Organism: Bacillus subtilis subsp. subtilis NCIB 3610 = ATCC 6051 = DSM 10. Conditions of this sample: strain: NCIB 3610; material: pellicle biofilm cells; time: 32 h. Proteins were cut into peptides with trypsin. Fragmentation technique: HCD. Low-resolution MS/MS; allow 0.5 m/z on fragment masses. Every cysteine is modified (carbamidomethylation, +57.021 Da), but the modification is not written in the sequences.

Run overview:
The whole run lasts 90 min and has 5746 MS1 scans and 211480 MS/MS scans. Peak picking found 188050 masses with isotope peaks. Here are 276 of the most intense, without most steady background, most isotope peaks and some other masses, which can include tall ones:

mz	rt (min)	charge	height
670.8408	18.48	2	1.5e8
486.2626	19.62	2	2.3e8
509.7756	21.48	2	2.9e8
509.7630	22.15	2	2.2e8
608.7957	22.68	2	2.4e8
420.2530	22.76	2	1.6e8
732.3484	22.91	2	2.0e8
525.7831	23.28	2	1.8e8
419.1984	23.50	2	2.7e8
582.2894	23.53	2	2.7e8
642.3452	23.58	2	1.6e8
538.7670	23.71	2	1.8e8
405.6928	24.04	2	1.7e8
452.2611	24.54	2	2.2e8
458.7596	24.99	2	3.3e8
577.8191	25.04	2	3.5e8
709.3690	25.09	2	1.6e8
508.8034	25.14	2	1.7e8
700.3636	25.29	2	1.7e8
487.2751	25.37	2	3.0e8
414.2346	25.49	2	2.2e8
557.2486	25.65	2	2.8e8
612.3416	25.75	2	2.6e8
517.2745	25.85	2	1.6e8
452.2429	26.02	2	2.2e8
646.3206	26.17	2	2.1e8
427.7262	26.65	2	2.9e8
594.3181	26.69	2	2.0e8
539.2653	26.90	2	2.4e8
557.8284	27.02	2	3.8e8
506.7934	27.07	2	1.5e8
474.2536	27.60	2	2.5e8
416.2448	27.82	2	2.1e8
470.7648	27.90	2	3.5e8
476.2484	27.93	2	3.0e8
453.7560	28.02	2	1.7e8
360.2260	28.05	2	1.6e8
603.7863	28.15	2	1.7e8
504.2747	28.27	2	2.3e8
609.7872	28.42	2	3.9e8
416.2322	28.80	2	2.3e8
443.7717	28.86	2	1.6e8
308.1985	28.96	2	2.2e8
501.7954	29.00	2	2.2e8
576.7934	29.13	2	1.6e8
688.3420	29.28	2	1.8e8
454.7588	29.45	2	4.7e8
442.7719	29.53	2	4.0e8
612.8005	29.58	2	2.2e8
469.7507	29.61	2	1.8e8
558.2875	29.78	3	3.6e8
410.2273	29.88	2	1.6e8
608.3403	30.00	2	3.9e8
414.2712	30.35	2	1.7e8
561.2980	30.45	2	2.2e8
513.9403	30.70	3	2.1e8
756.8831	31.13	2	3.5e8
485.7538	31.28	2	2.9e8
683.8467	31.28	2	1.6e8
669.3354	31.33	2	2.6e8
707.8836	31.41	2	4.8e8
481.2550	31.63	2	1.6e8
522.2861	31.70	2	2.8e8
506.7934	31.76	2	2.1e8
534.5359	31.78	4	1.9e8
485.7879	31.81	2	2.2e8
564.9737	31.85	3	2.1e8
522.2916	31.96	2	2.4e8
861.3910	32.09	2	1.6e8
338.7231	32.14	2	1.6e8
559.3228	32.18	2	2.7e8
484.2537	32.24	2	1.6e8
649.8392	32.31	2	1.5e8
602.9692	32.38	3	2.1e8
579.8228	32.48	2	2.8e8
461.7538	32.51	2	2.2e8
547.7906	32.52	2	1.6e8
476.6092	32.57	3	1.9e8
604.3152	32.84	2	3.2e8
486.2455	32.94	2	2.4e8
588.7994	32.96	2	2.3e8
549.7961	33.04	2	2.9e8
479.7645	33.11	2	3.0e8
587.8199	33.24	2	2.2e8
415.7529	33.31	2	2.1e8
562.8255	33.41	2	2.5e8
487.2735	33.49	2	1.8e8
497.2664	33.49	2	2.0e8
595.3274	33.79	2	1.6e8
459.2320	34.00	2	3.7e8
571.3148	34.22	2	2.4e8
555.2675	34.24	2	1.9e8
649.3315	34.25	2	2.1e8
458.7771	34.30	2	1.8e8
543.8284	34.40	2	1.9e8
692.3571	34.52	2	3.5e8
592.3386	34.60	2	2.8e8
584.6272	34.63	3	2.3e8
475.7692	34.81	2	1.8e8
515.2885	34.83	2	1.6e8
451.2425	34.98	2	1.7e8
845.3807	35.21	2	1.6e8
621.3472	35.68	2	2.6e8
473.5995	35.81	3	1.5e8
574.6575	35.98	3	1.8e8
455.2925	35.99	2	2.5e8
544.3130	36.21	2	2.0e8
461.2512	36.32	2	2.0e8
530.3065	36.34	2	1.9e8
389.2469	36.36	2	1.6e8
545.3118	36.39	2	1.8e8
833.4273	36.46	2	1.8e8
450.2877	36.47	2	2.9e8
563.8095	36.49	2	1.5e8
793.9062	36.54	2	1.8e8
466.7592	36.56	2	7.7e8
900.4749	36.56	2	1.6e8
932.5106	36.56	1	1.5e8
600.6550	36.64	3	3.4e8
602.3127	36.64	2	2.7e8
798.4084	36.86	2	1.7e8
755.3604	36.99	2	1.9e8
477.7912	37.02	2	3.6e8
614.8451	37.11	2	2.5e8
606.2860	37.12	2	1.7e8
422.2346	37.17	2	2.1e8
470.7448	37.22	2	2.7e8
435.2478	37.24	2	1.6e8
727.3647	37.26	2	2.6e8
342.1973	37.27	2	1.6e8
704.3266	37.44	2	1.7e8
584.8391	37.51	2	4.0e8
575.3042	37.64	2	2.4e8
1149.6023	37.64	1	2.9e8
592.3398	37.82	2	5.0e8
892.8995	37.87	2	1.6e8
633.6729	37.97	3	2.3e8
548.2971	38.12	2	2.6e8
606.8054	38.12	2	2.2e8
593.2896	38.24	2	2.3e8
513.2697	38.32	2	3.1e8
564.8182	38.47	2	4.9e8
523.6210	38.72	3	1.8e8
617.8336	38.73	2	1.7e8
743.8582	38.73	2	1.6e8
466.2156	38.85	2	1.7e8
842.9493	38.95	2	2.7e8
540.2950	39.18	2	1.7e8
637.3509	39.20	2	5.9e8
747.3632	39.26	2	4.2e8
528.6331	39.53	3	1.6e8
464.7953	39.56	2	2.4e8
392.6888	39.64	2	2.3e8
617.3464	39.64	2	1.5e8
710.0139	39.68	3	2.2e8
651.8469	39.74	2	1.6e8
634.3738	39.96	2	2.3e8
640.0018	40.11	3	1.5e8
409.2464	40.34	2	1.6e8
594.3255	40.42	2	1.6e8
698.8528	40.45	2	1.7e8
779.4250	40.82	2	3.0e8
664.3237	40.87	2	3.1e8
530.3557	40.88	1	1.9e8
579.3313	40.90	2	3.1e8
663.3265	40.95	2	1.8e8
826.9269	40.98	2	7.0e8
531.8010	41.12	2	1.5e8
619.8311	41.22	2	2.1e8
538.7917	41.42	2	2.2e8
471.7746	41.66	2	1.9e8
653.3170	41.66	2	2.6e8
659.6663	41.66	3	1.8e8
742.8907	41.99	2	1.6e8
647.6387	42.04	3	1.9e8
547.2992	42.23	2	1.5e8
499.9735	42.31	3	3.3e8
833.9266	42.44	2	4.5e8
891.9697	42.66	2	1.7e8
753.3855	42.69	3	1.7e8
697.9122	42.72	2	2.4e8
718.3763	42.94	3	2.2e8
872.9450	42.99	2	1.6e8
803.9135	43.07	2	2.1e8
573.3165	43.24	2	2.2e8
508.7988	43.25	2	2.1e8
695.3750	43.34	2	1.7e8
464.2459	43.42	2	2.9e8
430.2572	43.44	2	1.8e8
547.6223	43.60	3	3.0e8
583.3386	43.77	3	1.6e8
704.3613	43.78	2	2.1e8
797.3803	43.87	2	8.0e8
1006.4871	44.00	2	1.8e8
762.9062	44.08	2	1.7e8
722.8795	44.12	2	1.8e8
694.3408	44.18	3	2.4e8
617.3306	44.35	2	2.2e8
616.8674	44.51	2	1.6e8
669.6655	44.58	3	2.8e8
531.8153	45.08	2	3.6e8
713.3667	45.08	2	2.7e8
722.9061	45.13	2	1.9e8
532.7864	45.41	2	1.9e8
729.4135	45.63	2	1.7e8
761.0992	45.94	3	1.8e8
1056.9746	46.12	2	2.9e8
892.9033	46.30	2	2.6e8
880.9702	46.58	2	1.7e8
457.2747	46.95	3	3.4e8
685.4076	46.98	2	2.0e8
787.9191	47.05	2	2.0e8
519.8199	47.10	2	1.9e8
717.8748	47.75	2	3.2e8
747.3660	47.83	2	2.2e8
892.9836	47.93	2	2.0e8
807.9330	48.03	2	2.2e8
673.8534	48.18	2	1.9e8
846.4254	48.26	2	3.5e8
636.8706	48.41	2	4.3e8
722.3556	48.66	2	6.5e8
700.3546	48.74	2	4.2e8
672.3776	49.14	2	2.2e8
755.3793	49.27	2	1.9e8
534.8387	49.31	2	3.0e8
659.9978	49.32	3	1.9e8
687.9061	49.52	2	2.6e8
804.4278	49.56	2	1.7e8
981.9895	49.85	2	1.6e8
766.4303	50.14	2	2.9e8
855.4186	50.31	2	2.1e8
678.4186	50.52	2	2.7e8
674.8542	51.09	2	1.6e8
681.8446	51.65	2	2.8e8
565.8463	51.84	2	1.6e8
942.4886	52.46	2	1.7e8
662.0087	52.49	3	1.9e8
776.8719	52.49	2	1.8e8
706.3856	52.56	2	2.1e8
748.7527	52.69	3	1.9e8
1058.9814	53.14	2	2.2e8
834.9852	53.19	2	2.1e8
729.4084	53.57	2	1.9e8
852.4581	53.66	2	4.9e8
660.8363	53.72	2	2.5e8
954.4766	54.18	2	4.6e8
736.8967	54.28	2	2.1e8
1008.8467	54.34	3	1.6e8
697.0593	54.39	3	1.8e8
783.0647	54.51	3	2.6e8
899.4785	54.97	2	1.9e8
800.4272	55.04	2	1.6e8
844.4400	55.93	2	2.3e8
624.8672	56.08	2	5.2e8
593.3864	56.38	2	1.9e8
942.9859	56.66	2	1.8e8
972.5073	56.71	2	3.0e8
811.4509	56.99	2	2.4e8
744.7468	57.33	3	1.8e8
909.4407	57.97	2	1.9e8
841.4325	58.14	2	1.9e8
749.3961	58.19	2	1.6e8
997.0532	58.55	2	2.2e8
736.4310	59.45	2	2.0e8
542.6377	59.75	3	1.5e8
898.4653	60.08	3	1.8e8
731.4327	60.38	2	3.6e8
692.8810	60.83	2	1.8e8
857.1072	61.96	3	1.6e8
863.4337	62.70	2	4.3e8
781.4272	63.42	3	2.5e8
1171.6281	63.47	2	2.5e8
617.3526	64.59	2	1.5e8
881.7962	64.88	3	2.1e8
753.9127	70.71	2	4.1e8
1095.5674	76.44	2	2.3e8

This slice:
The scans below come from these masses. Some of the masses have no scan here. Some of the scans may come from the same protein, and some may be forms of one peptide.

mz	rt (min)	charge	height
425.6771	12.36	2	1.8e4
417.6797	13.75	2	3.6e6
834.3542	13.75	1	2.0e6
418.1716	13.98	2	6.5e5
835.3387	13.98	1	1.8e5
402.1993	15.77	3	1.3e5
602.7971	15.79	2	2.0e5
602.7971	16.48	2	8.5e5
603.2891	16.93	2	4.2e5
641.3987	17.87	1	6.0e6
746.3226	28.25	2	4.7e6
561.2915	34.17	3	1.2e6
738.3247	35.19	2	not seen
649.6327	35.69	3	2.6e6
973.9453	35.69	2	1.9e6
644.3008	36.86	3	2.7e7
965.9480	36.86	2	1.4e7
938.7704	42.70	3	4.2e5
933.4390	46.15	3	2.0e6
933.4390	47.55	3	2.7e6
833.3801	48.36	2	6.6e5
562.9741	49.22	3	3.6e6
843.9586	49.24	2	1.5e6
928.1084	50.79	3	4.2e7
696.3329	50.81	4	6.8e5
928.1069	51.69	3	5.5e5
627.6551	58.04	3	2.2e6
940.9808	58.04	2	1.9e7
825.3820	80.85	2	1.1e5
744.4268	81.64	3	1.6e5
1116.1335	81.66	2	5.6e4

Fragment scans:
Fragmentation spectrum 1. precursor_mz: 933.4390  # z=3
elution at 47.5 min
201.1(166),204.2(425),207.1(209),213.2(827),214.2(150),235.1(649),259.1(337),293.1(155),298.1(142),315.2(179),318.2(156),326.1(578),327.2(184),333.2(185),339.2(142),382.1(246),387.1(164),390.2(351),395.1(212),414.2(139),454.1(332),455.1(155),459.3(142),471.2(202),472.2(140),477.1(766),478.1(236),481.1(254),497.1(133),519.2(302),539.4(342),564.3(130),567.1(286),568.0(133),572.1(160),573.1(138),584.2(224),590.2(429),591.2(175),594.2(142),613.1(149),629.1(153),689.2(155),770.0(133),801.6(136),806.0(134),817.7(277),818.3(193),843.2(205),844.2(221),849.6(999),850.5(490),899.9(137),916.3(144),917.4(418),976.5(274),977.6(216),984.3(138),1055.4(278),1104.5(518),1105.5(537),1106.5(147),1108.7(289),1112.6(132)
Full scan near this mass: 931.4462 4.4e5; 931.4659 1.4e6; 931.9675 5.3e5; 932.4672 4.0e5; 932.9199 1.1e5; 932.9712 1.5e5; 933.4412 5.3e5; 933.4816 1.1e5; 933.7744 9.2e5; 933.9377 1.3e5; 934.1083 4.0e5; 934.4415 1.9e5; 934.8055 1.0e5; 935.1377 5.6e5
Putative peptide: SGNPDIMDGVDPHM(ox)VIGAGTEVISGEGK (80%) / SGNPDIM(ox)DGVDPHMVIGAGTEVISGEGK (10%)
The doubt is over which residue is modified.
Source protein: Urease subunit alpha (ureC, P77837)
Marked peaks (top candidate): 204.2: y2, 333.2: y3, 390.2: y4, 477.1: y5, 590.2: y6, 689.2: y7, 818.3: y8, 976.5: y10, 1104.5: y12, 849.6: y17²⁺, 259.1: b3, 471.2: b5, 584.2: b6, 1055.4: b21²⁺, 1105.5: b22²⁺, 315.2: y3-H2O, 339.2: b4-NH3, 454.1: b5-NH3, 478.1: y5 13C, 591.2: y6 13C, 977.6: y10 13C

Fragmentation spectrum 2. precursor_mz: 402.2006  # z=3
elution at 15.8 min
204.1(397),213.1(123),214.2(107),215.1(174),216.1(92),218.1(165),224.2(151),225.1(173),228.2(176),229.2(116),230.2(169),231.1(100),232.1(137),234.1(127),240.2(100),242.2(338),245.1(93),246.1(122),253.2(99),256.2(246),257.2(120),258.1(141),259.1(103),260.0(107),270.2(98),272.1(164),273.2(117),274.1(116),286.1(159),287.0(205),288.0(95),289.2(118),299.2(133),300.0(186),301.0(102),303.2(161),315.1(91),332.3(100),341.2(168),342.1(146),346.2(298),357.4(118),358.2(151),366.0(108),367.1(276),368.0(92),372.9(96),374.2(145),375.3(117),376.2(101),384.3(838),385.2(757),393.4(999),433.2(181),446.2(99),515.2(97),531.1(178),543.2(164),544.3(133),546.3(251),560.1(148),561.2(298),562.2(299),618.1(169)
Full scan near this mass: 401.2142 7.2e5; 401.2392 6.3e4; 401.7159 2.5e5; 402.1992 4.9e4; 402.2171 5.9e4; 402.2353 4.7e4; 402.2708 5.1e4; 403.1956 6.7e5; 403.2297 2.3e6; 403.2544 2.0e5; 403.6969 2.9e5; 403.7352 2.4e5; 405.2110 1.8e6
Putative peptide: TIRDGMGQNGR (90%)
Source protein: Urease subunit alpha (ureC, P77837)
Marked peaks: 232.1: y2, 346.2: y3, 531.1: y5, 215.1: b2, 272.1: b5²⁺

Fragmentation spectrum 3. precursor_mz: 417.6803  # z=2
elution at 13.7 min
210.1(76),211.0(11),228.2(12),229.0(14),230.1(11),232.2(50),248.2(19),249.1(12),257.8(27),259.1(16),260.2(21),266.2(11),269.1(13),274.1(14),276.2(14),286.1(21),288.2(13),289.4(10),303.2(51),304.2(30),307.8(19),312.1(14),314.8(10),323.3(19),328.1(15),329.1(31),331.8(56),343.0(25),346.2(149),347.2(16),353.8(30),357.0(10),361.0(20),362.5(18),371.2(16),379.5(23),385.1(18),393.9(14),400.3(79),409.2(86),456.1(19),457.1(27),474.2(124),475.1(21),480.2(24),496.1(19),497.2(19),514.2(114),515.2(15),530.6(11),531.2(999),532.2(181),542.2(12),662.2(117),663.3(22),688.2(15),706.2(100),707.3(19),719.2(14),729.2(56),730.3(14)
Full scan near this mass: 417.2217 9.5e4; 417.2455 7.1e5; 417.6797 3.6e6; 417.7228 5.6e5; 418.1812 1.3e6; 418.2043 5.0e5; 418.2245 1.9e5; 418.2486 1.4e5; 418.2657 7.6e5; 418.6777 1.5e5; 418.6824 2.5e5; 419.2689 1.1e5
Relative to scan 2, the neutral mass is about 370.23 Da lighter. Recurring here: scan 2's y2, y3 and y5.
Putative peptide: DGMGQNGR (99%)
Source protein: Urease subunit alpha (ureC, P77837)
Marked peaks: 232.2: y2, 346.2: y3, 474.2: y4, 531.2: y5, 662.2: y6, 331.8: y6²⁺, 329.1: y3-NH3, 457.1: y4-NH3, 514.2: y5-NH3, 286.1: b3-H2O, 475.1: y4 13C, 515.2: y5-NH3 13C, 532.2: y5 13C, 663.3: y6 13C

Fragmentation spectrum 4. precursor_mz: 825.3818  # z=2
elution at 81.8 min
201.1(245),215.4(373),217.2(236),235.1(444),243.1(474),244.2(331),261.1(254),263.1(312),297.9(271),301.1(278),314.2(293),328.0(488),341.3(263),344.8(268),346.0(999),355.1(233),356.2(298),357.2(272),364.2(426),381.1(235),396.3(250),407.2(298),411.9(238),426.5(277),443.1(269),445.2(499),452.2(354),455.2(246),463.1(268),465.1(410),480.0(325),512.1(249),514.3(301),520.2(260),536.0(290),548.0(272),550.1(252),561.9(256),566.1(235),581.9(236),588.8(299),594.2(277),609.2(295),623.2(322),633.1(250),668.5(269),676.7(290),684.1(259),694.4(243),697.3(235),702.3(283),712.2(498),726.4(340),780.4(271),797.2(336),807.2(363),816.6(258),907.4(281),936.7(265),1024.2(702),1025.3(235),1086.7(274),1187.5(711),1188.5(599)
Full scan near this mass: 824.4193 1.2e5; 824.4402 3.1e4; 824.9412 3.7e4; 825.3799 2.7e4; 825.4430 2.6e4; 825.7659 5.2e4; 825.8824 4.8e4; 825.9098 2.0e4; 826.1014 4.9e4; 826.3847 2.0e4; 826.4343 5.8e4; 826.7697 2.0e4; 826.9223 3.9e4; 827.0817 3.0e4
Putative peptide: DFTVYGEEMIFGGGK (99%)
Source protein: Urease subunit alpha (ureC, P77837)
Marked peaks: 261.1: y3, 465.1: y5, 355.1: y7²⁺, 1187.5: y11, 594.2: y11²⁺, 694.4: y13²⁺, 263.1: b2, 364.2: b3, 463.1: b4, 243.1: y3-H2O, 301.1: y4-NH3, 346.0: b3-H2O, 445.2: b4-H2O, 235.1: a2, 816.6: parent-H2O²⁺, 1188.5: y11 13C

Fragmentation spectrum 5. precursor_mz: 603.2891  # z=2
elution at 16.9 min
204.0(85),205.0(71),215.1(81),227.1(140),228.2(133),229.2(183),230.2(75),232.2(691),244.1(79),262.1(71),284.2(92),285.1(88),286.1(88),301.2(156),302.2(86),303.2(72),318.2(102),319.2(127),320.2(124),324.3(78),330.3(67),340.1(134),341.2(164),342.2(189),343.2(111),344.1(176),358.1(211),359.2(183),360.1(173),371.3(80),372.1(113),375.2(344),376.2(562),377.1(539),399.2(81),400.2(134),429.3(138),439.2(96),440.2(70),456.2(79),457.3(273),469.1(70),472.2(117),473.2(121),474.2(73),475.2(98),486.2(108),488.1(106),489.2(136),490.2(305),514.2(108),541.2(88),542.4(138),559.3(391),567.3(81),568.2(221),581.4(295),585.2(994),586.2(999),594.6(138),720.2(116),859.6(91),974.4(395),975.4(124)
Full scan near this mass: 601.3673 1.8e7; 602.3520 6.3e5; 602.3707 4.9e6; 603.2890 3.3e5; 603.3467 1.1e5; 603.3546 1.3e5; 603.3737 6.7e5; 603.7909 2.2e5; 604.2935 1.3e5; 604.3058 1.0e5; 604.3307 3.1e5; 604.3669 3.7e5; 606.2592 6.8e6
Putative peptide: TIRDGMGQN(deam)GR (65%)
Source protein: Urease subunit alpha (ureC, P77837), if the peptide is right
Marked peaks: 232.2: y2, 475.2: y4, 720.2: y7, 215.1: b2, 371.3: b3, 486.2: b4, 859.6: b8, 974.4: b9, 330.3: y3-NH3, 469.1: b4-NH3, 594.6: parent-H2O²⁺, 975.4: b9 13C

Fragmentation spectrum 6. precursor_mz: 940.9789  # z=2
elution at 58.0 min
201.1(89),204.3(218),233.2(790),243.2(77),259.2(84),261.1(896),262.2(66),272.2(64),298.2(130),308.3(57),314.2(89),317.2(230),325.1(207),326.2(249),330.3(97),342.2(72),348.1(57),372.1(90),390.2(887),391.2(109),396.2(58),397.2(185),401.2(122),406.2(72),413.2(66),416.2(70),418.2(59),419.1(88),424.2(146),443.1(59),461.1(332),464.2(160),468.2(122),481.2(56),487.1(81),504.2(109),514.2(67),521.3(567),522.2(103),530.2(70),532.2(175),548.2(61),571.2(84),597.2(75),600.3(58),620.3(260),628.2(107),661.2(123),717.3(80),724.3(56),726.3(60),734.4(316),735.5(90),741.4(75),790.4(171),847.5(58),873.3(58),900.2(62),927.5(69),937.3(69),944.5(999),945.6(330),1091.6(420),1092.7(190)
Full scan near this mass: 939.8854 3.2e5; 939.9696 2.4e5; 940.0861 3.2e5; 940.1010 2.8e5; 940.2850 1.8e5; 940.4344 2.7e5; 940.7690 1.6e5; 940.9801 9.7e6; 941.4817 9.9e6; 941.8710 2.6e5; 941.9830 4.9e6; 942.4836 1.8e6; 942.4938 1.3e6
Putative peptide: M(ox)LEAAEEFPINVGFLGK (99%)
Source protein: Urease subunit alpha (ureC, P77837)
Marked peaks: 317.2: y3, 464.2: y4, 521.3: y5, 620.3: y6, 734.4: y7, 847.5: y8, 424.2: y8²⁺, 944.5: y9, 1091.6: y10, 261.1: b2, 390.2: b3, 461.1: b4, 532.2: b5, 661.2: b6, 790.4: b7, 937.3: b8, 717.3: y7-NH3, 927.5: y9-NH3, 243.2: b2-H2O, 372.1: b3-H2O, 443.1: b4-H2O, 514.2: b5-H2O, 233.2: a2, 504.2: a5 or y5-NH3, 391.2: b3 13C, 522.2: y5 13C, 735.5: y7 13C, 945.6: y9 13C, 1092.7: y10 13C

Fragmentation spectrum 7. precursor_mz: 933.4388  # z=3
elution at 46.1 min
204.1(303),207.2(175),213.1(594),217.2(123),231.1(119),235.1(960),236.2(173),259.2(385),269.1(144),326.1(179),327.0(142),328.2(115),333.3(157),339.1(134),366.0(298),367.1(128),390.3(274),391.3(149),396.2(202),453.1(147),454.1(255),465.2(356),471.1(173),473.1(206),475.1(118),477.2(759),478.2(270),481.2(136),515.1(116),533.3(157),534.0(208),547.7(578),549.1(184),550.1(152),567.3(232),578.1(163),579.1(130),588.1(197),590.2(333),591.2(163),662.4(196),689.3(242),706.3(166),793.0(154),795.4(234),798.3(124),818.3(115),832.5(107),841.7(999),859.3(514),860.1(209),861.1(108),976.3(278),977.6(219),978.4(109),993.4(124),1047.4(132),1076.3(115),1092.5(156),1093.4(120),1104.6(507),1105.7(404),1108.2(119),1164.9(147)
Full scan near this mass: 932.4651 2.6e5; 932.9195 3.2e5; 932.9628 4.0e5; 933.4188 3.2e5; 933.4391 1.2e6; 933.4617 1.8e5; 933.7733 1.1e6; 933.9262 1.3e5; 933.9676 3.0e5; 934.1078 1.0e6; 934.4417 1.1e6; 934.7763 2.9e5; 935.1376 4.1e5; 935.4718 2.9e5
Putative peptide: SGNPDIM(ox)DGVDPHMVIGAGTEVISGEGK (95%)
Source protein: Urease subunit alpha (ureC, P77837)
Marked peaks: 204.1: y2, 333.3: y3, 390.3: y4, 477.2: y5, 590.2: y6, 689.3: y7, 976.3: y10, 1104.6: y12, 793.0: y16²⁺, 841.7: y17²⁺, 1108.2: y22²⁺, 259.2: b3, 471.1: b5, 339.1: b4-NH3, 453.1: b5-H2O, 231.1: a3, 818.3: a8 or y8, 478.2: y5 13C, 591.2: y6 13C, 1105.7: y12 13C

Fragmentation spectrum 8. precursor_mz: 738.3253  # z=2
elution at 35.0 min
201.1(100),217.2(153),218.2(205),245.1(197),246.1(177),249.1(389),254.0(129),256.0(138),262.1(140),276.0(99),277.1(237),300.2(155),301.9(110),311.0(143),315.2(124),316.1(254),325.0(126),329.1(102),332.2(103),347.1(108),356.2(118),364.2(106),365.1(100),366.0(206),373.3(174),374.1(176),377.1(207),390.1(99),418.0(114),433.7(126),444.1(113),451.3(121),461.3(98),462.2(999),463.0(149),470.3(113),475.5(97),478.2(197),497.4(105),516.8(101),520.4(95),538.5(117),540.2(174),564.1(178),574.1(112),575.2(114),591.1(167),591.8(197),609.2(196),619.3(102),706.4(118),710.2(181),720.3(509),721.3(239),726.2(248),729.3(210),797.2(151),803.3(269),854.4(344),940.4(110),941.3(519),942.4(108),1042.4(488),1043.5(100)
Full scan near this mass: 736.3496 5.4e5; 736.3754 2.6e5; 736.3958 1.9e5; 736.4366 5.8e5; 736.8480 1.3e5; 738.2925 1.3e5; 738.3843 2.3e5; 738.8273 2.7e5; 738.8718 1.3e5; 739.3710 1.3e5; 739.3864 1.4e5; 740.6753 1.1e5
Putative peptide: ATTCTSGAWYMAR (99%)
Source protein: Urease subunit alpha (ureC, P77837)
Marked peaks: 377.1: y3, 540.2: y4, 726.2: y5, 797.2: y6, 854.4: y7, 941.3: y8, 1042.4: y9, 462.2: y8-H2O²⁺, 256.0: b3-H2O, 246.1: y2 or a3, 729.3: parent-H2O²⁺, 942.4: y8 13C, 1043.5: y9 13C

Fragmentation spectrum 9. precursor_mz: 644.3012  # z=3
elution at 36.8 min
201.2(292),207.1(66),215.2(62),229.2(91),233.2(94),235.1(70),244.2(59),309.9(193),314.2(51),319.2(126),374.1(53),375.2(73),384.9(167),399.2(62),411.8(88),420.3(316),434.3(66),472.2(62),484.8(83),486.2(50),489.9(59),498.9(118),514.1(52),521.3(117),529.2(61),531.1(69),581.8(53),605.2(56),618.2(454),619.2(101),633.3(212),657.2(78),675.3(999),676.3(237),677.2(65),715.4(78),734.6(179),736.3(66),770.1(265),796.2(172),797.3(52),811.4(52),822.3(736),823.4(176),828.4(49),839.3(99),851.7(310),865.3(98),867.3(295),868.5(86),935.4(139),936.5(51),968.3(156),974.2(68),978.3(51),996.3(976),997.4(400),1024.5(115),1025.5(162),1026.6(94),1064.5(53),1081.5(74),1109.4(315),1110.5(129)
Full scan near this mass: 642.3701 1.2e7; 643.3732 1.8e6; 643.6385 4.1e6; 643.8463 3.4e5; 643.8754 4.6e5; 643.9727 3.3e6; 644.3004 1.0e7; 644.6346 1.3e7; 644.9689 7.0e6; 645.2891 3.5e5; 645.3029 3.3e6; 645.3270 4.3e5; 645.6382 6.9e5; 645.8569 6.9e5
Putative peptide: MSREEYAELFGPTTGDK (99%)
Source protein: Urease subunit alpha (ureC, P77837)
Marked peaks: 319.2: y3, 420.3: y4, 521.3: y5, 618.2: y6, 309.9: y6²⁺, 675.3: y7, 822.3: y8, 411.8: y8²⁺, 935.4: y9, 1064.5: y10, 375.2: b3, 633.3: b5, 796.2: b6, 867.3: b7, 434.3: b7²⁺, 996.3: b8, 498.9: b8²⁺, 1109.4: b9, 486.2: b4-H2O, 978.3: b8-H2O, 605.2: a5, 839.3: a7, 619.2: y6 13C, 676.3: y7 13C, 797.3: b6 13C, 823.4: y8 13C, 868.5: b7 13C, 936.5: y9 13C, 997.4: b8 13C, 1110.5: b9 13C

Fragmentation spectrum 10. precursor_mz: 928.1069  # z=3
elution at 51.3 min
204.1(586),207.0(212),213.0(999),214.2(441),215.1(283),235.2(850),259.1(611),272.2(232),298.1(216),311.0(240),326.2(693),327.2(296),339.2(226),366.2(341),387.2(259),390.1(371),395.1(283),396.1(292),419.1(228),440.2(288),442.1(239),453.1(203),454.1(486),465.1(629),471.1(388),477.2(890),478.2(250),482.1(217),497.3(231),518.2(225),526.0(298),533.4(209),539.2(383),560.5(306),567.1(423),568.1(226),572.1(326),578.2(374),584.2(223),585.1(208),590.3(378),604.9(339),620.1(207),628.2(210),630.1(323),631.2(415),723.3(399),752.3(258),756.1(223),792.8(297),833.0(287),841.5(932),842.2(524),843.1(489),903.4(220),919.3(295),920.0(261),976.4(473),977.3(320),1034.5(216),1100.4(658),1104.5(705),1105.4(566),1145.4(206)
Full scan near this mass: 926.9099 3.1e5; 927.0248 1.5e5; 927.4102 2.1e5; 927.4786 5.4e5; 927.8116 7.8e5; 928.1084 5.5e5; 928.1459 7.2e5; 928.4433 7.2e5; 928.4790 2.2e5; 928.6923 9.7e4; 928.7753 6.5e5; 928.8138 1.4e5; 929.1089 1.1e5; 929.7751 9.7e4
Against scan 7, this peptide measures about 16.00 Da lighter. The peaks in common include scan 7's y2, y4, y5, y6, y10, y12, y16²⁺ and y17²⁺. Shifted by that mass, divided by the ion's charge: that scan's y22²⁺ to 1100.4.
Putative peptide: SGNPDIMDGVDPHMVIGAGTEVISGEGK (99%)
Source protein: Urease subunit alpha (ureC, P77837)
Marked peaks: 204.1: y2, 390.1: y4, 477.2: y5, 590.3: y6, 919.3: y9, 976.4: y10, 1104.5: y12, 792.8: y16²⁺, 841.5: y17²⁺, 1034.5: y21²⁺, 1100.4: y22²⁺, 842.2: y25³⁺, 259.1: b3, 471.1: b5, 584.2: b6, 339.2: b4-NH3, 453.1: b5-H2O, 454.1: b5-NH3, 478.2: y5 13C, 977.3: y10 13C, 1105.4: y12 13C

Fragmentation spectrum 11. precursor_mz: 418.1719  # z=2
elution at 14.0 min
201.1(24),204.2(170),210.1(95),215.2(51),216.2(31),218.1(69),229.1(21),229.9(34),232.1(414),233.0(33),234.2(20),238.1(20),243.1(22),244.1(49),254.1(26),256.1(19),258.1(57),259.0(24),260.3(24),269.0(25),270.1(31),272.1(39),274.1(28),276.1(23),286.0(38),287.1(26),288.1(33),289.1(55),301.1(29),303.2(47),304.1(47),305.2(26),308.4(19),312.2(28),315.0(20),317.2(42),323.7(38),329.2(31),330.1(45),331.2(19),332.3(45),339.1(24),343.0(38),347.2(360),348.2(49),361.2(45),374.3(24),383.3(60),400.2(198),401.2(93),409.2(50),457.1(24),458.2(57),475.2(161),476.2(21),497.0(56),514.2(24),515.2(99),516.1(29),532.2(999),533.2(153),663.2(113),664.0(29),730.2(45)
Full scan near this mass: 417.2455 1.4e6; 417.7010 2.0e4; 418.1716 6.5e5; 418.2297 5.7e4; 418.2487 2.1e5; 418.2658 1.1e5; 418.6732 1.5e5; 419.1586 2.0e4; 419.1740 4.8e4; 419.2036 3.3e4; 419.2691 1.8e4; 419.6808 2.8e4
Putative peptide: DGMGQN(deam)GR (98%)
Source protein: Urease subunit alpha (ureC, P77837)
Marked peaks: 232.1: y2, 347.2: y3, 475.2: y4, 532.2: y5, 663.2: y6, 361.2: b4, 458.2: y4-NH3, 515.2: y5-NH3, 286.0: b3-H2O, 343.0: b4-H2O, 276.1: a3, 476.2: y4 13C, 516.1: y5-NH3 13C, 533.2: y5 13C, 664.0: y6 13C

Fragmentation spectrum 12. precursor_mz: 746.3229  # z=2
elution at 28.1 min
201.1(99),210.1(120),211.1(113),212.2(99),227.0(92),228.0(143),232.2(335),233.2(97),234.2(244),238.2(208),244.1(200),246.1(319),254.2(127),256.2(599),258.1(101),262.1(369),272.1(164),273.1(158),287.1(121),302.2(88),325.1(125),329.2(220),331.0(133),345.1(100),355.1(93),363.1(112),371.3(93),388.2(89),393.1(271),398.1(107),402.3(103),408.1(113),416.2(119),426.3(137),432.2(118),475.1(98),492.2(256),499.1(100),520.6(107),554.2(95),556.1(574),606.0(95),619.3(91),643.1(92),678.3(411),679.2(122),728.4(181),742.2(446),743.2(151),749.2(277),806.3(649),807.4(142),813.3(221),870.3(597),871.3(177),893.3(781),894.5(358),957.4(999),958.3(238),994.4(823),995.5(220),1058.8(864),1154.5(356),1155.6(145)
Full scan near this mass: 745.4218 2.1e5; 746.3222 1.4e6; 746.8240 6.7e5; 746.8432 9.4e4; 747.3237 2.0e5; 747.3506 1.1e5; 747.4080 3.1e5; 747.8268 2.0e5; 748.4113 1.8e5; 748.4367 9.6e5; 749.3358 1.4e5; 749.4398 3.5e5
Against scan 8, this peptide measures about 16.00 Da heavier. Moved by the same mass: scan 8's y3 to 393.1, y4 to 556.1, y5 to 742.2, y6 to 813.3, y7 to 870.3.
Putative peptide: ATTCTSGAWYM(ox)AR (99%)
Source protein: Urease subunit alpha (ureC, P77837)
Marked peaks: 393.1: y3, 556.1: y4, 742.2: y5, 813.3: y6, 870.3: y7, 957.4: y8, 228.0: y2-H2O, 416.2: b4-H2O, 246.1: y2 or a3, 743.2: y5 13C, 871.3: y7 13C, 958.3: y8 13C

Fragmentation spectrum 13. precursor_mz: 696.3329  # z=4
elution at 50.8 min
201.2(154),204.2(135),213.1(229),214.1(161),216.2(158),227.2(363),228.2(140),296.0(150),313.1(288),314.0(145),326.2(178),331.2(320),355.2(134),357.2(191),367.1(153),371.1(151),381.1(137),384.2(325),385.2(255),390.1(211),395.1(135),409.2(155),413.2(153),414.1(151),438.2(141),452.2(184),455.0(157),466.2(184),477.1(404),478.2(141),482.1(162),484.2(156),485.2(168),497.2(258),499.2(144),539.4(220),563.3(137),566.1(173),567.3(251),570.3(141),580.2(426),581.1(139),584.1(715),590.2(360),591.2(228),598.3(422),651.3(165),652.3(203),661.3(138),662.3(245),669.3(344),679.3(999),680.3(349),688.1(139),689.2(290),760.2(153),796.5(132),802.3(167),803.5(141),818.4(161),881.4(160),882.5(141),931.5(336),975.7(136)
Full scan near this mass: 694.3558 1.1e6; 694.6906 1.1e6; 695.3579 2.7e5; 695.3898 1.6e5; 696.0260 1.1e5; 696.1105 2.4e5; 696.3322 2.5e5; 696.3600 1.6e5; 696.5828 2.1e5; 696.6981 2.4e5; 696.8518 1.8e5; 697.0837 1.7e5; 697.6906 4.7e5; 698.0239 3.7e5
The same neutral mass as scan 10, in a different charge state. The peaks in common include that scan's b6, y2, y4, y5 and y6.
Putative peptide: SGNPDIMDGVDPHMVIGAGTEVISGEGK (90%)
Source protein: Urease subunit alpha (ureC, P77837)
Marked peaks: 204.2: y2, 390.1: y4, 477.1: y5, 590.2: y6, 689.2: y7, 818.4: y8, 584.1: b6, 478.2: y5 13C

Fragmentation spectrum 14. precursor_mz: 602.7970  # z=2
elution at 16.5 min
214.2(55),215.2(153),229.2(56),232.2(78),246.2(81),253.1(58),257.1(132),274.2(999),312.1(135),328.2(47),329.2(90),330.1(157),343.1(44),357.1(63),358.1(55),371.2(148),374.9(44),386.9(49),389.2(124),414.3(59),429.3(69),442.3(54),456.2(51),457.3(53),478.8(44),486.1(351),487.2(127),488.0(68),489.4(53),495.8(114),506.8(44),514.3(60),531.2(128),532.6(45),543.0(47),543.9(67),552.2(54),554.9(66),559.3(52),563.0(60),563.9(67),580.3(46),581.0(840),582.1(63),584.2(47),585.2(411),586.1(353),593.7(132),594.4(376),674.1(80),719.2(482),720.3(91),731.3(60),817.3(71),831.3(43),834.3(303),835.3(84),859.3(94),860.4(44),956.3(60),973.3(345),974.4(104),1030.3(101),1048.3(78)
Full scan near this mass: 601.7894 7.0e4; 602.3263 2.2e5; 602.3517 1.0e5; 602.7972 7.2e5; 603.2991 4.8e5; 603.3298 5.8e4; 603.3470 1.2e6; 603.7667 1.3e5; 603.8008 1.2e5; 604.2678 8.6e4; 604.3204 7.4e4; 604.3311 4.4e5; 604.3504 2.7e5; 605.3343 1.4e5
Same neutral mass as scan 2, at another charge. Recurring here: that scan's b2, y2 and y5.
Putative peptide: TIRDGMGQNGR (99%)
Source protein: Urease subunit alpha (ureC, P77837)
Marked peaks: 232.2: y2, 531.2: y5, 719.2: y7, 834.3: y8, 495.8: y9²⁺, 552.2: y10²⁺, 215.2: b2, 371.2: b3, 486.1: b4, 674.1: b6, 731.3: b7, 859.3: b8, 973.3: b9, 1030.3: b10, 328.2: y3-H2O, 456.2: y4-H2O, 817.3: y8-NH3, 956.3: b9-NH3, 343.1: a3, 831.3: a8, 593.7: parent-H2O²⁺, 487.2: b4 13C, 720.3: y7 13C, 835.3: y8 13C, 860.4: b8 13C, 974.4: b9 13C

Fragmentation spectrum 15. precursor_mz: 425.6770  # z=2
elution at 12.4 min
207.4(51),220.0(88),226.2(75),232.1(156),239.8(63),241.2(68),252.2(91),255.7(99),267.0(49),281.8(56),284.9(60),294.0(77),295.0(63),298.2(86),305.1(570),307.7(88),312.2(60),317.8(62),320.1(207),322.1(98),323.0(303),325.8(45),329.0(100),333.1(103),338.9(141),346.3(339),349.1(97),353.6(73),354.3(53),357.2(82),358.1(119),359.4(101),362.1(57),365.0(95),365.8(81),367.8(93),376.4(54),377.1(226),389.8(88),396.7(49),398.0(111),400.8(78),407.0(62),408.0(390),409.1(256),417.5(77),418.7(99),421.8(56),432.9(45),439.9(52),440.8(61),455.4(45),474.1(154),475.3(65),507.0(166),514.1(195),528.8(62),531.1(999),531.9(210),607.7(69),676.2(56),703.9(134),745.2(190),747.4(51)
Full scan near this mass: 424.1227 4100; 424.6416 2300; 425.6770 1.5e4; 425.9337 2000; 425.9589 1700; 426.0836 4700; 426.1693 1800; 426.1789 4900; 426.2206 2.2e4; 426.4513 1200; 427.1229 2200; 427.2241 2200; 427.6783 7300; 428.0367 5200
Against scan 3, this peptide measures about 15.99 Da heavier. Shared peaks include that scan's y2, y3, y4 and y5.
Putative peptide: DGM(ox)GQNGR (99%)
Source protein: Urease subunit alpha (ureC, P77837)
Marked peaks: 232.1: y2, 346.3: y3, 474.1: y4, 531.1: y5, 320.1: b3, 377.1: b4, 676.2: b7, 531.9: y5 13C

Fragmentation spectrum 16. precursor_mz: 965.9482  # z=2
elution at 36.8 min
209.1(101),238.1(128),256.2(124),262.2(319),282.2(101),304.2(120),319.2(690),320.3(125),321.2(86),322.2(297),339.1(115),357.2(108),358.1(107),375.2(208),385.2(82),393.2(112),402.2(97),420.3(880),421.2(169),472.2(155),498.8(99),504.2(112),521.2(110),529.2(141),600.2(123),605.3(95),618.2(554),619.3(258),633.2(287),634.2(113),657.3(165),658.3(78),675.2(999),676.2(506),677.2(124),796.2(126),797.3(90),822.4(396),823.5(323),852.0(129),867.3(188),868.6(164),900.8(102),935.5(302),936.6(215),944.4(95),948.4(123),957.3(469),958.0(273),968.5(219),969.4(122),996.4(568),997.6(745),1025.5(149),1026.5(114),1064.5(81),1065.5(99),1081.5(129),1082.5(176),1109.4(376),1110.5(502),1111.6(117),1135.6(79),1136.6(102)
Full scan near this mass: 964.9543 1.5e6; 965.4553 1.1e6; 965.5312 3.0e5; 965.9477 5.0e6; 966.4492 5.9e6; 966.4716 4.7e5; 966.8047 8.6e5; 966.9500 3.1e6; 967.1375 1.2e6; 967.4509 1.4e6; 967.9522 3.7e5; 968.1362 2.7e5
The same neutral mass as scan 9, in a different charge state and at about the same time. The peaks in common include that scan's y3, y4, y5, y6, y7, y8, y9 and y10.
Putative peptide: MSREEYAELFGPTTGDK (99%)
Source protein: Urease subunit alpha (ureC, P77837)
Marked peaks: 262.2: y2, 319.2: y3, 420.3: y4, 521.2: y5, 618.2: y6, 675.2: y7, 822.4: y8, 935.5: y9, 1064.5: y10, 1135.6: y11, 375.2: b3, 504.2: b4, 633.2: b5, 796.2: b6, 867.3: b7, 996.4: b8, 498.8: b8²⁺, 1109.4: b9, 402.2: y4-H2O, 357.2: b3-H2O, 605.3: a5, 1081.5: a9, 657.3: y7-H2O or b11²⁺, 957.3: parent-H2O²⁺, 421.2: y4 13C, 619.3: y6 13C, 634.2: b5 13C, 676.2: y7 13C, 936.6: y9 13C

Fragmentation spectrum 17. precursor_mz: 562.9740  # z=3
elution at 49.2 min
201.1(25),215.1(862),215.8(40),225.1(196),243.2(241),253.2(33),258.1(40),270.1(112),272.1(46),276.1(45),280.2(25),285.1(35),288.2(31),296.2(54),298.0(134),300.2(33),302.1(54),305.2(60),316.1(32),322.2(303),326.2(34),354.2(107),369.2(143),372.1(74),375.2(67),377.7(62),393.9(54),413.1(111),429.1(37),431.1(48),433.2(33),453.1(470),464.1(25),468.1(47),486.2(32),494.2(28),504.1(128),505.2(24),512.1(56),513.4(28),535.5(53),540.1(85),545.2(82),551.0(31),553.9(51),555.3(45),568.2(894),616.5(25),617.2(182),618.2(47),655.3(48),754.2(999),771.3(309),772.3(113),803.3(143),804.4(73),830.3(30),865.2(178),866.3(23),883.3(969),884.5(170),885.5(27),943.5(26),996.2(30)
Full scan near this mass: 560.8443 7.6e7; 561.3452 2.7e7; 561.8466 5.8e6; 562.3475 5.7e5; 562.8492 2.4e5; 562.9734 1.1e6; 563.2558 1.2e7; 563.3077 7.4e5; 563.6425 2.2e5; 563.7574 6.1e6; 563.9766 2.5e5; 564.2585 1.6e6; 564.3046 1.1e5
Putative peptide: IRLGDTDLWIEVEK (99%)
Source protein: Urease subunit alpha (ureC, P77837)
Marked peaks: 276.1: y2, 375.2: y3, 504.1: y4, 617.2: y5, 803.3: y6, 270.1: b2, 555.3: b5, 771.3: b7, 258.1: y2-H2O, 486.2: y4-H2O, 505.2: y4 13C, 618.2: y5 13C, 772.3: b7 13C, 804.4: y6 13C

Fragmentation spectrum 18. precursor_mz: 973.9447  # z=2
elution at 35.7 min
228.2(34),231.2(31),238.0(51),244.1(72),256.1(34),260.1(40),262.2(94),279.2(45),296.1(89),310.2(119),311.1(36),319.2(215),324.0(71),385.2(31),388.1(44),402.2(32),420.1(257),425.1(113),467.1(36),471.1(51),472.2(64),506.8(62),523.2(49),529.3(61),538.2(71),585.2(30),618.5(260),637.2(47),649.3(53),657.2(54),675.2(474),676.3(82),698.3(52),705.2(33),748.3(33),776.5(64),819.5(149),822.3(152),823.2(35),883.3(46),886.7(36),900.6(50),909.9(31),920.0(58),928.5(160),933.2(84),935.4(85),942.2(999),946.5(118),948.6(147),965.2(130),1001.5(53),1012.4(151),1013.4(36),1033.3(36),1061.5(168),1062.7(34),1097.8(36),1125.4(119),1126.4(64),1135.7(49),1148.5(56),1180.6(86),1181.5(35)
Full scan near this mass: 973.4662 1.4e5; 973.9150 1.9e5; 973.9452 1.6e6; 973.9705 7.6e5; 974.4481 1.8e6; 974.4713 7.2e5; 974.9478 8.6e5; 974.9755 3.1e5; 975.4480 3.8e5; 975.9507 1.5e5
Relative to scan 16, this peptide measures about 15.99 Da heavier. The peaks in common include scan 16's y2, y3, y4, y6, y7, y8, y9 and y11. Moved by the same mass: scan 16's b5 to 649.3, b7 to 883.3, b8 to 1012.4, b9 to 1125.4.
Putative peptide: M(ox)SREEYAELFGPTTGDK (99%)
Source protein: Urease subunit alpha (ureC, P77837)
Marked peaks: 262.2: y2, 319.2: y3, 420.1: y4, 618.5: y6, 675.2: y7, 822.3: y8, 935.4: y9, 1135.7: y11, 649.3: b5, 883.3: b7, 1012.4: b8, 1125.4: b9, 244.1: y2-H2O, 402.2: y4-H2O, 657.2: y7-H2O, 965.2: parent-H2O²⁺, 676.3: y7 13C, 823.2: y8 13C, 1013.4: b8 13C, 1126.4: b9 13C

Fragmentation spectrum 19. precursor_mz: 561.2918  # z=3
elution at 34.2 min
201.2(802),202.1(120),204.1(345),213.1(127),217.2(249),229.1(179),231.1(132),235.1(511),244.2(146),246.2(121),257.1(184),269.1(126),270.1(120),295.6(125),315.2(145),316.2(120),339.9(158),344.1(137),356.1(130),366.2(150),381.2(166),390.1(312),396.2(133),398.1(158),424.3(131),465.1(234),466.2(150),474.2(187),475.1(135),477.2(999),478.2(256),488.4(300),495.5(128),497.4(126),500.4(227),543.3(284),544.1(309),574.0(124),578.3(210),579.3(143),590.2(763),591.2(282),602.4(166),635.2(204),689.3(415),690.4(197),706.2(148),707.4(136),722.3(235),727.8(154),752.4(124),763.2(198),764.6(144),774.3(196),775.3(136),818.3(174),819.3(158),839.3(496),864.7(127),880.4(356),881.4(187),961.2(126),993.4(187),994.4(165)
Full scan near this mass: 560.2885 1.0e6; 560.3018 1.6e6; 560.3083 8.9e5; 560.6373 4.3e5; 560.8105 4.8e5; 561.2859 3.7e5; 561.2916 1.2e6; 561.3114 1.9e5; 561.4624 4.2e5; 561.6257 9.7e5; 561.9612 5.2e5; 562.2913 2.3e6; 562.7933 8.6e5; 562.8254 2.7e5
Against scan 10, the neutral mass is about 1100.45 Da lighter. Shared peaks include scan 10's y2, y4, y5 and y6.
Putative peptide: PHMVIGAGTEVISGEGK (99%)
Source protein: Urease subunit alpha (ureC, P77837)
Marked peaks: 204.1: y2, 390.1: y4, 477.2: y5, 590.2: y6, 295.6: y6²⁺, 689.3: y7, 818.3: y8, 235.1: b2, 366.2: b3, 465.1: b4, 578.3: b5, 635.2: b6, 763.2: b8, 993.4: b10, 497.4: b10²⁺, 488.4: b10-H2O²⁺ or y10²⁺, 478.2: y5 13C, 591.2: y6 13C, 690.4: y7 13C

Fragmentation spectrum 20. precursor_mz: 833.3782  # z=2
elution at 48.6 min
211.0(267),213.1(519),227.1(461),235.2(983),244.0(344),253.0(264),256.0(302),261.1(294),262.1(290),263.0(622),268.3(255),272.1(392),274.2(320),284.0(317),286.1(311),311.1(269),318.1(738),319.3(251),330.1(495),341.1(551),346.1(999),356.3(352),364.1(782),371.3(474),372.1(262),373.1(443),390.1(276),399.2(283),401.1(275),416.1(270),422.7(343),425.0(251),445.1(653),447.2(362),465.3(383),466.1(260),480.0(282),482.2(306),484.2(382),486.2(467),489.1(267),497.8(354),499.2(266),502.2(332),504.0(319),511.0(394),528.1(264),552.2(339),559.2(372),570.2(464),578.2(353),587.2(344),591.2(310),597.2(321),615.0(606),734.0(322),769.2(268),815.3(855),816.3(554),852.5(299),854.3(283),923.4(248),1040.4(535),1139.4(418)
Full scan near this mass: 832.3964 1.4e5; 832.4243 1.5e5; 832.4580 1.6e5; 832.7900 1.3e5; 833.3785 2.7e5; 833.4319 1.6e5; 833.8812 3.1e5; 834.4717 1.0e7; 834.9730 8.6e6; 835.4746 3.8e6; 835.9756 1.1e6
Against scan 4, this peptide measures about 15.99 Da heavier. The peaks in common include scan 4's b2, b3, y3 and y5.
Putative peptide: DFTVYGEEM(ox)IFGGGK (99%)
Source protein: Urease subunit alpha (ureC, P77837)
Marked peaks: 261.1: y3, 318.1: y4, 465.3: y5, 578.2: y6, 854.3: y8, 1040.4: y10, 263.0: b2, 364.1: b3, 447.2: y5-H2O, 346.1: b3-H2O, 445.1: b4-H2O, 923.4: b8-H2O, 235.2: a2

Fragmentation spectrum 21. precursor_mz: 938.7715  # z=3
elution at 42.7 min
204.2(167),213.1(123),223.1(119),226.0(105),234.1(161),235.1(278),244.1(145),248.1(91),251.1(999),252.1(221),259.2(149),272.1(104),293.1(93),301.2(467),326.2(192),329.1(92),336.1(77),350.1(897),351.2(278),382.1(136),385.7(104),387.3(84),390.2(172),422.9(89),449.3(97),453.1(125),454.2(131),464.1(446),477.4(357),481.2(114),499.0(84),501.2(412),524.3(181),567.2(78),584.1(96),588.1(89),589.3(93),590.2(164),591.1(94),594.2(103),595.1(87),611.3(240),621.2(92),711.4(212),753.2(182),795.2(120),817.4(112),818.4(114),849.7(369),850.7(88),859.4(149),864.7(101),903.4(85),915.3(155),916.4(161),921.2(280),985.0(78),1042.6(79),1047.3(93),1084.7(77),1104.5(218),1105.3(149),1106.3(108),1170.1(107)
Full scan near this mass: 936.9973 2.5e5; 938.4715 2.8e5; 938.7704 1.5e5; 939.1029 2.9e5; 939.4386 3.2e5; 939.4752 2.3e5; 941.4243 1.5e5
Relative to scan 7, the neutral mass is about 16.00 Da heavier. Shared peaks include scan 7's b3, y2, y4, y5, y6 and y12. Shifted by that mass, divided by the ion's charge: that scan's y17²⁺ to 849.7.
Putative peptide: SGNPDIM(ox)DGVDPHM(ox)VIGAGTEVISGEGK (90%)
Source protein: Urease subunit alpha (ureC, P77837)
Marked peaks: 204.2: y2, 390.2: y4, 477.4: y5, 590.2: y6, 818.4: y8, 524.3: y11²⁺, 1104.5: y12, 849.7: y17²⁺, 985.0: y20²⁺, 1042.6: y21²⁺, 259.2: b3, 584.1: b6, 903.4: b9, 336.1: y7-H2O²⁺, 454.2: b5-NH3, 567.2: b6-NH3

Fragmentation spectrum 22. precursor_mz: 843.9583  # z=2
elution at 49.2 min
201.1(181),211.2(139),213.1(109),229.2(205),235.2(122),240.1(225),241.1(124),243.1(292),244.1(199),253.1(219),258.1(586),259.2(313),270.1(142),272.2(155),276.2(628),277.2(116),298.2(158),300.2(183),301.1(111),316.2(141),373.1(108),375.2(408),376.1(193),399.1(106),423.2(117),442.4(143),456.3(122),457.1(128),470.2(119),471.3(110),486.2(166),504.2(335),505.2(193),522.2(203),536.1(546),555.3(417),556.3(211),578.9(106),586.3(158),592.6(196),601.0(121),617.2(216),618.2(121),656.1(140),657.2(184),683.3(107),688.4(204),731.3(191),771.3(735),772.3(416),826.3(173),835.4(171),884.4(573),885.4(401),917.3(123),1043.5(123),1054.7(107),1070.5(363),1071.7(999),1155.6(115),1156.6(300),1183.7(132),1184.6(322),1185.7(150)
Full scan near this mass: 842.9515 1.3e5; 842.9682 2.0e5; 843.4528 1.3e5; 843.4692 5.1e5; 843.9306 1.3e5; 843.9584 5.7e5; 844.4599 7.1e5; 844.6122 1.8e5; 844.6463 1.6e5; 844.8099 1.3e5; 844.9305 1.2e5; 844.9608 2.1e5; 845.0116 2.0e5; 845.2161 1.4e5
Same neutral mass as scan 17, in a different charge state and at about the same time. The peaks in common include scan 17's b2, b5, b7, y2, y3, y4 and y5.
Putative peptide: IRLGDTDLWIEVEK (99%)
Source protein: Urease subunit alpha (ureC, P77837)
Marked peaks: 276.2: y2, 375.2: y3, 504.2: y4, 617.2: y5, 270.1: b2, 555.3: b5, 771.3: b7, 884.4: b8, 1070.5: b9, 1183.7: b10, 258.1: y2-H2O, 486.2: y4-H2O, 253.1: b2-NH3, 423.2: b4-NH3, 1155.6: a10, 772.3: b7 13C, 885.4: b8 13C

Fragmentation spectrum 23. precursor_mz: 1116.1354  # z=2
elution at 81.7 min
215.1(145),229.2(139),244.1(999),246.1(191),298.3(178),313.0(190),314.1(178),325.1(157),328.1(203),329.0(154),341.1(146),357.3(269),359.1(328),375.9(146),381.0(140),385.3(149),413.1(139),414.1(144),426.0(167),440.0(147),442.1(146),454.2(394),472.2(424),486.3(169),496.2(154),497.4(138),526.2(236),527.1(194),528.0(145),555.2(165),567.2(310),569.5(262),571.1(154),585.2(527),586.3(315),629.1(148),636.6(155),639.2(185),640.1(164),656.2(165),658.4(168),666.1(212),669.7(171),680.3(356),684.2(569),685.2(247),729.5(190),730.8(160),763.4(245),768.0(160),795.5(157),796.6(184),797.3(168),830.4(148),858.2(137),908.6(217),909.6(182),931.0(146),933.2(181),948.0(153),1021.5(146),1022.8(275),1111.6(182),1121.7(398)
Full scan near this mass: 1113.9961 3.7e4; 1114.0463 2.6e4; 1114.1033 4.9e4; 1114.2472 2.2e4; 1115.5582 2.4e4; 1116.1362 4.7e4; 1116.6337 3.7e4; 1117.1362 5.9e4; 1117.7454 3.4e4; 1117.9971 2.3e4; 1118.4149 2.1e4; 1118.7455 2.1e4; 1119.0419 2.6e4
Putative peptide: DGALDLVITNVVLLDYTGIVK (99%)
Source protein: Urease subunit alpha (ureC, P77837)
Marked peaks: 246.1: y2, 359.1: y3, 680.3: y6, 795.5: y7, 908.6: y8, 1021.5: y9, 244.1: b3, 357.3: b4, 472.2: b5, 585.2: b6, 684.2: b7, 797.3: b8, 1111.6: b11, 229.2: y2-NH3, 454.2: b5-H2O, 567.2: b6-H2O, 685.2: b7 13C

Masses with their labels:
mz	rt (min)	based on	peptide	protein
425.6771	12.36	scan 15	DGM(ox)GQNGR	ureC
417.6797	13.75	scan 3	DGMGQNGR	ureC
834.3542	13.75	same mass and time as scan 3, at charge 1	DGMGQNGR	ureC
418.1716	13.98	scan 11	DGMGQN(deam)GR	ureC
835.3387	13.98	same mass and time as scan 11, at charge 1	DGMGQN(deam)GR	ureC
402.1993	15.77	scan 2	TIRDGMGQNGR	ureC
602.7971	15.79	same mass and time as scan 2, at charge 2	TIRDGMGQNGR	ureC
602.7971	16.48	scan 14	TIRDGMGQNGR	ureC
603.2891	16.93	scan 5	TIRDGMGQN(deam)GR (uncertain)	ureC, if the peptide is right
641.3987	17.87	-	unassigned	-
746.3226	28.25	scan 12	ATTCTSGAWYM(ox)AR	ureC
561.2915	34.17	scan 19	PHMVIGAGTEVISGEGK	ureC
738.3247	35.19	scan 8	ATTCTSGAWYMAR	ureC
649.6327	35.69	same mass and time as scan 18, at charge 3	M(ox)SREEYAELFGPTTGDK	ureC
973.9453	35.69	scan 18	M(ox)SREEYAELFGPTTGDK	ureC
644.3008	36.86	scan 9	MSREEYAELFGPTTGDK	ureC
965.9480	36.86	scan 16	MSREEYAELFGPTTGDK	ureC
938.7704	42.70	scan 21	SGNPDIM(ox)DGVDPHM(ox)VIGAGTEVISGEGK	ureC
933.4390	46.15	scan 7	SGNPDIM(ox)DGVDPHMVIGAGTEVISGEGK	ureC
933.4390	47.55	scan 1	SGNPDIMDGVDPHM(ox)VIGAGTEVISGEGK (site uncertain)	ureC
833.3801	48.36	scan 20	DFTVYGEEM(ox)IFGGGK	ureC
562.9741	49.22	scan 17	IRLGDTDLWIEVEK	ureC
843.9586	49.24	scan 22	IRLGDTDLWIEVEK	ureC
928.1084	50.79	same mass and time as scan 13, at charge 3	SGNPDIMDGVDPHMVIGAGTEVISGEGK	ureC
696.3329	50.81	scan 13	SGNPDIMDGVDPHMVIGAGTEVISGEGK	ureC
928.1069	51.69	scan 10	SGNPDIMDGVDPHMVIGAGTEVISGEGK	ureC
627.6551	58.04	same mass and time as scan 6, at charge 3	M(ox)LEAAEEFPINVGFLGK	ureC
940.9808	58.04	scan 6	M(ox)LEAAEEFPINVGFLGK	ureC
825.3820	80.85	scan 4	DFTVYGEEMIFGGGK	ureC
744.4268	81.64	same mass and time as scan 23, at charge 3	DGALDLVITNVVLLDYTGIVK	ureC
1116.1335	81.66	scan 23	DGALDLVITNVVLLDYTGIVK	ureC

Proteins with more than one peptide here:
- Scans 1, 2, 3, 4, 6, 7, 8, 9, 10, 11, 12, 13, 14, 15, 16, 17, 18, 19, 20, 21, 22 and 23: 10 peptides of Urease subunit alpha (ureC, P77837). These scans cover residues 3-59, 64-84, 100-127 and 170-199 of its 569 residues. Scan 5 may belong here too.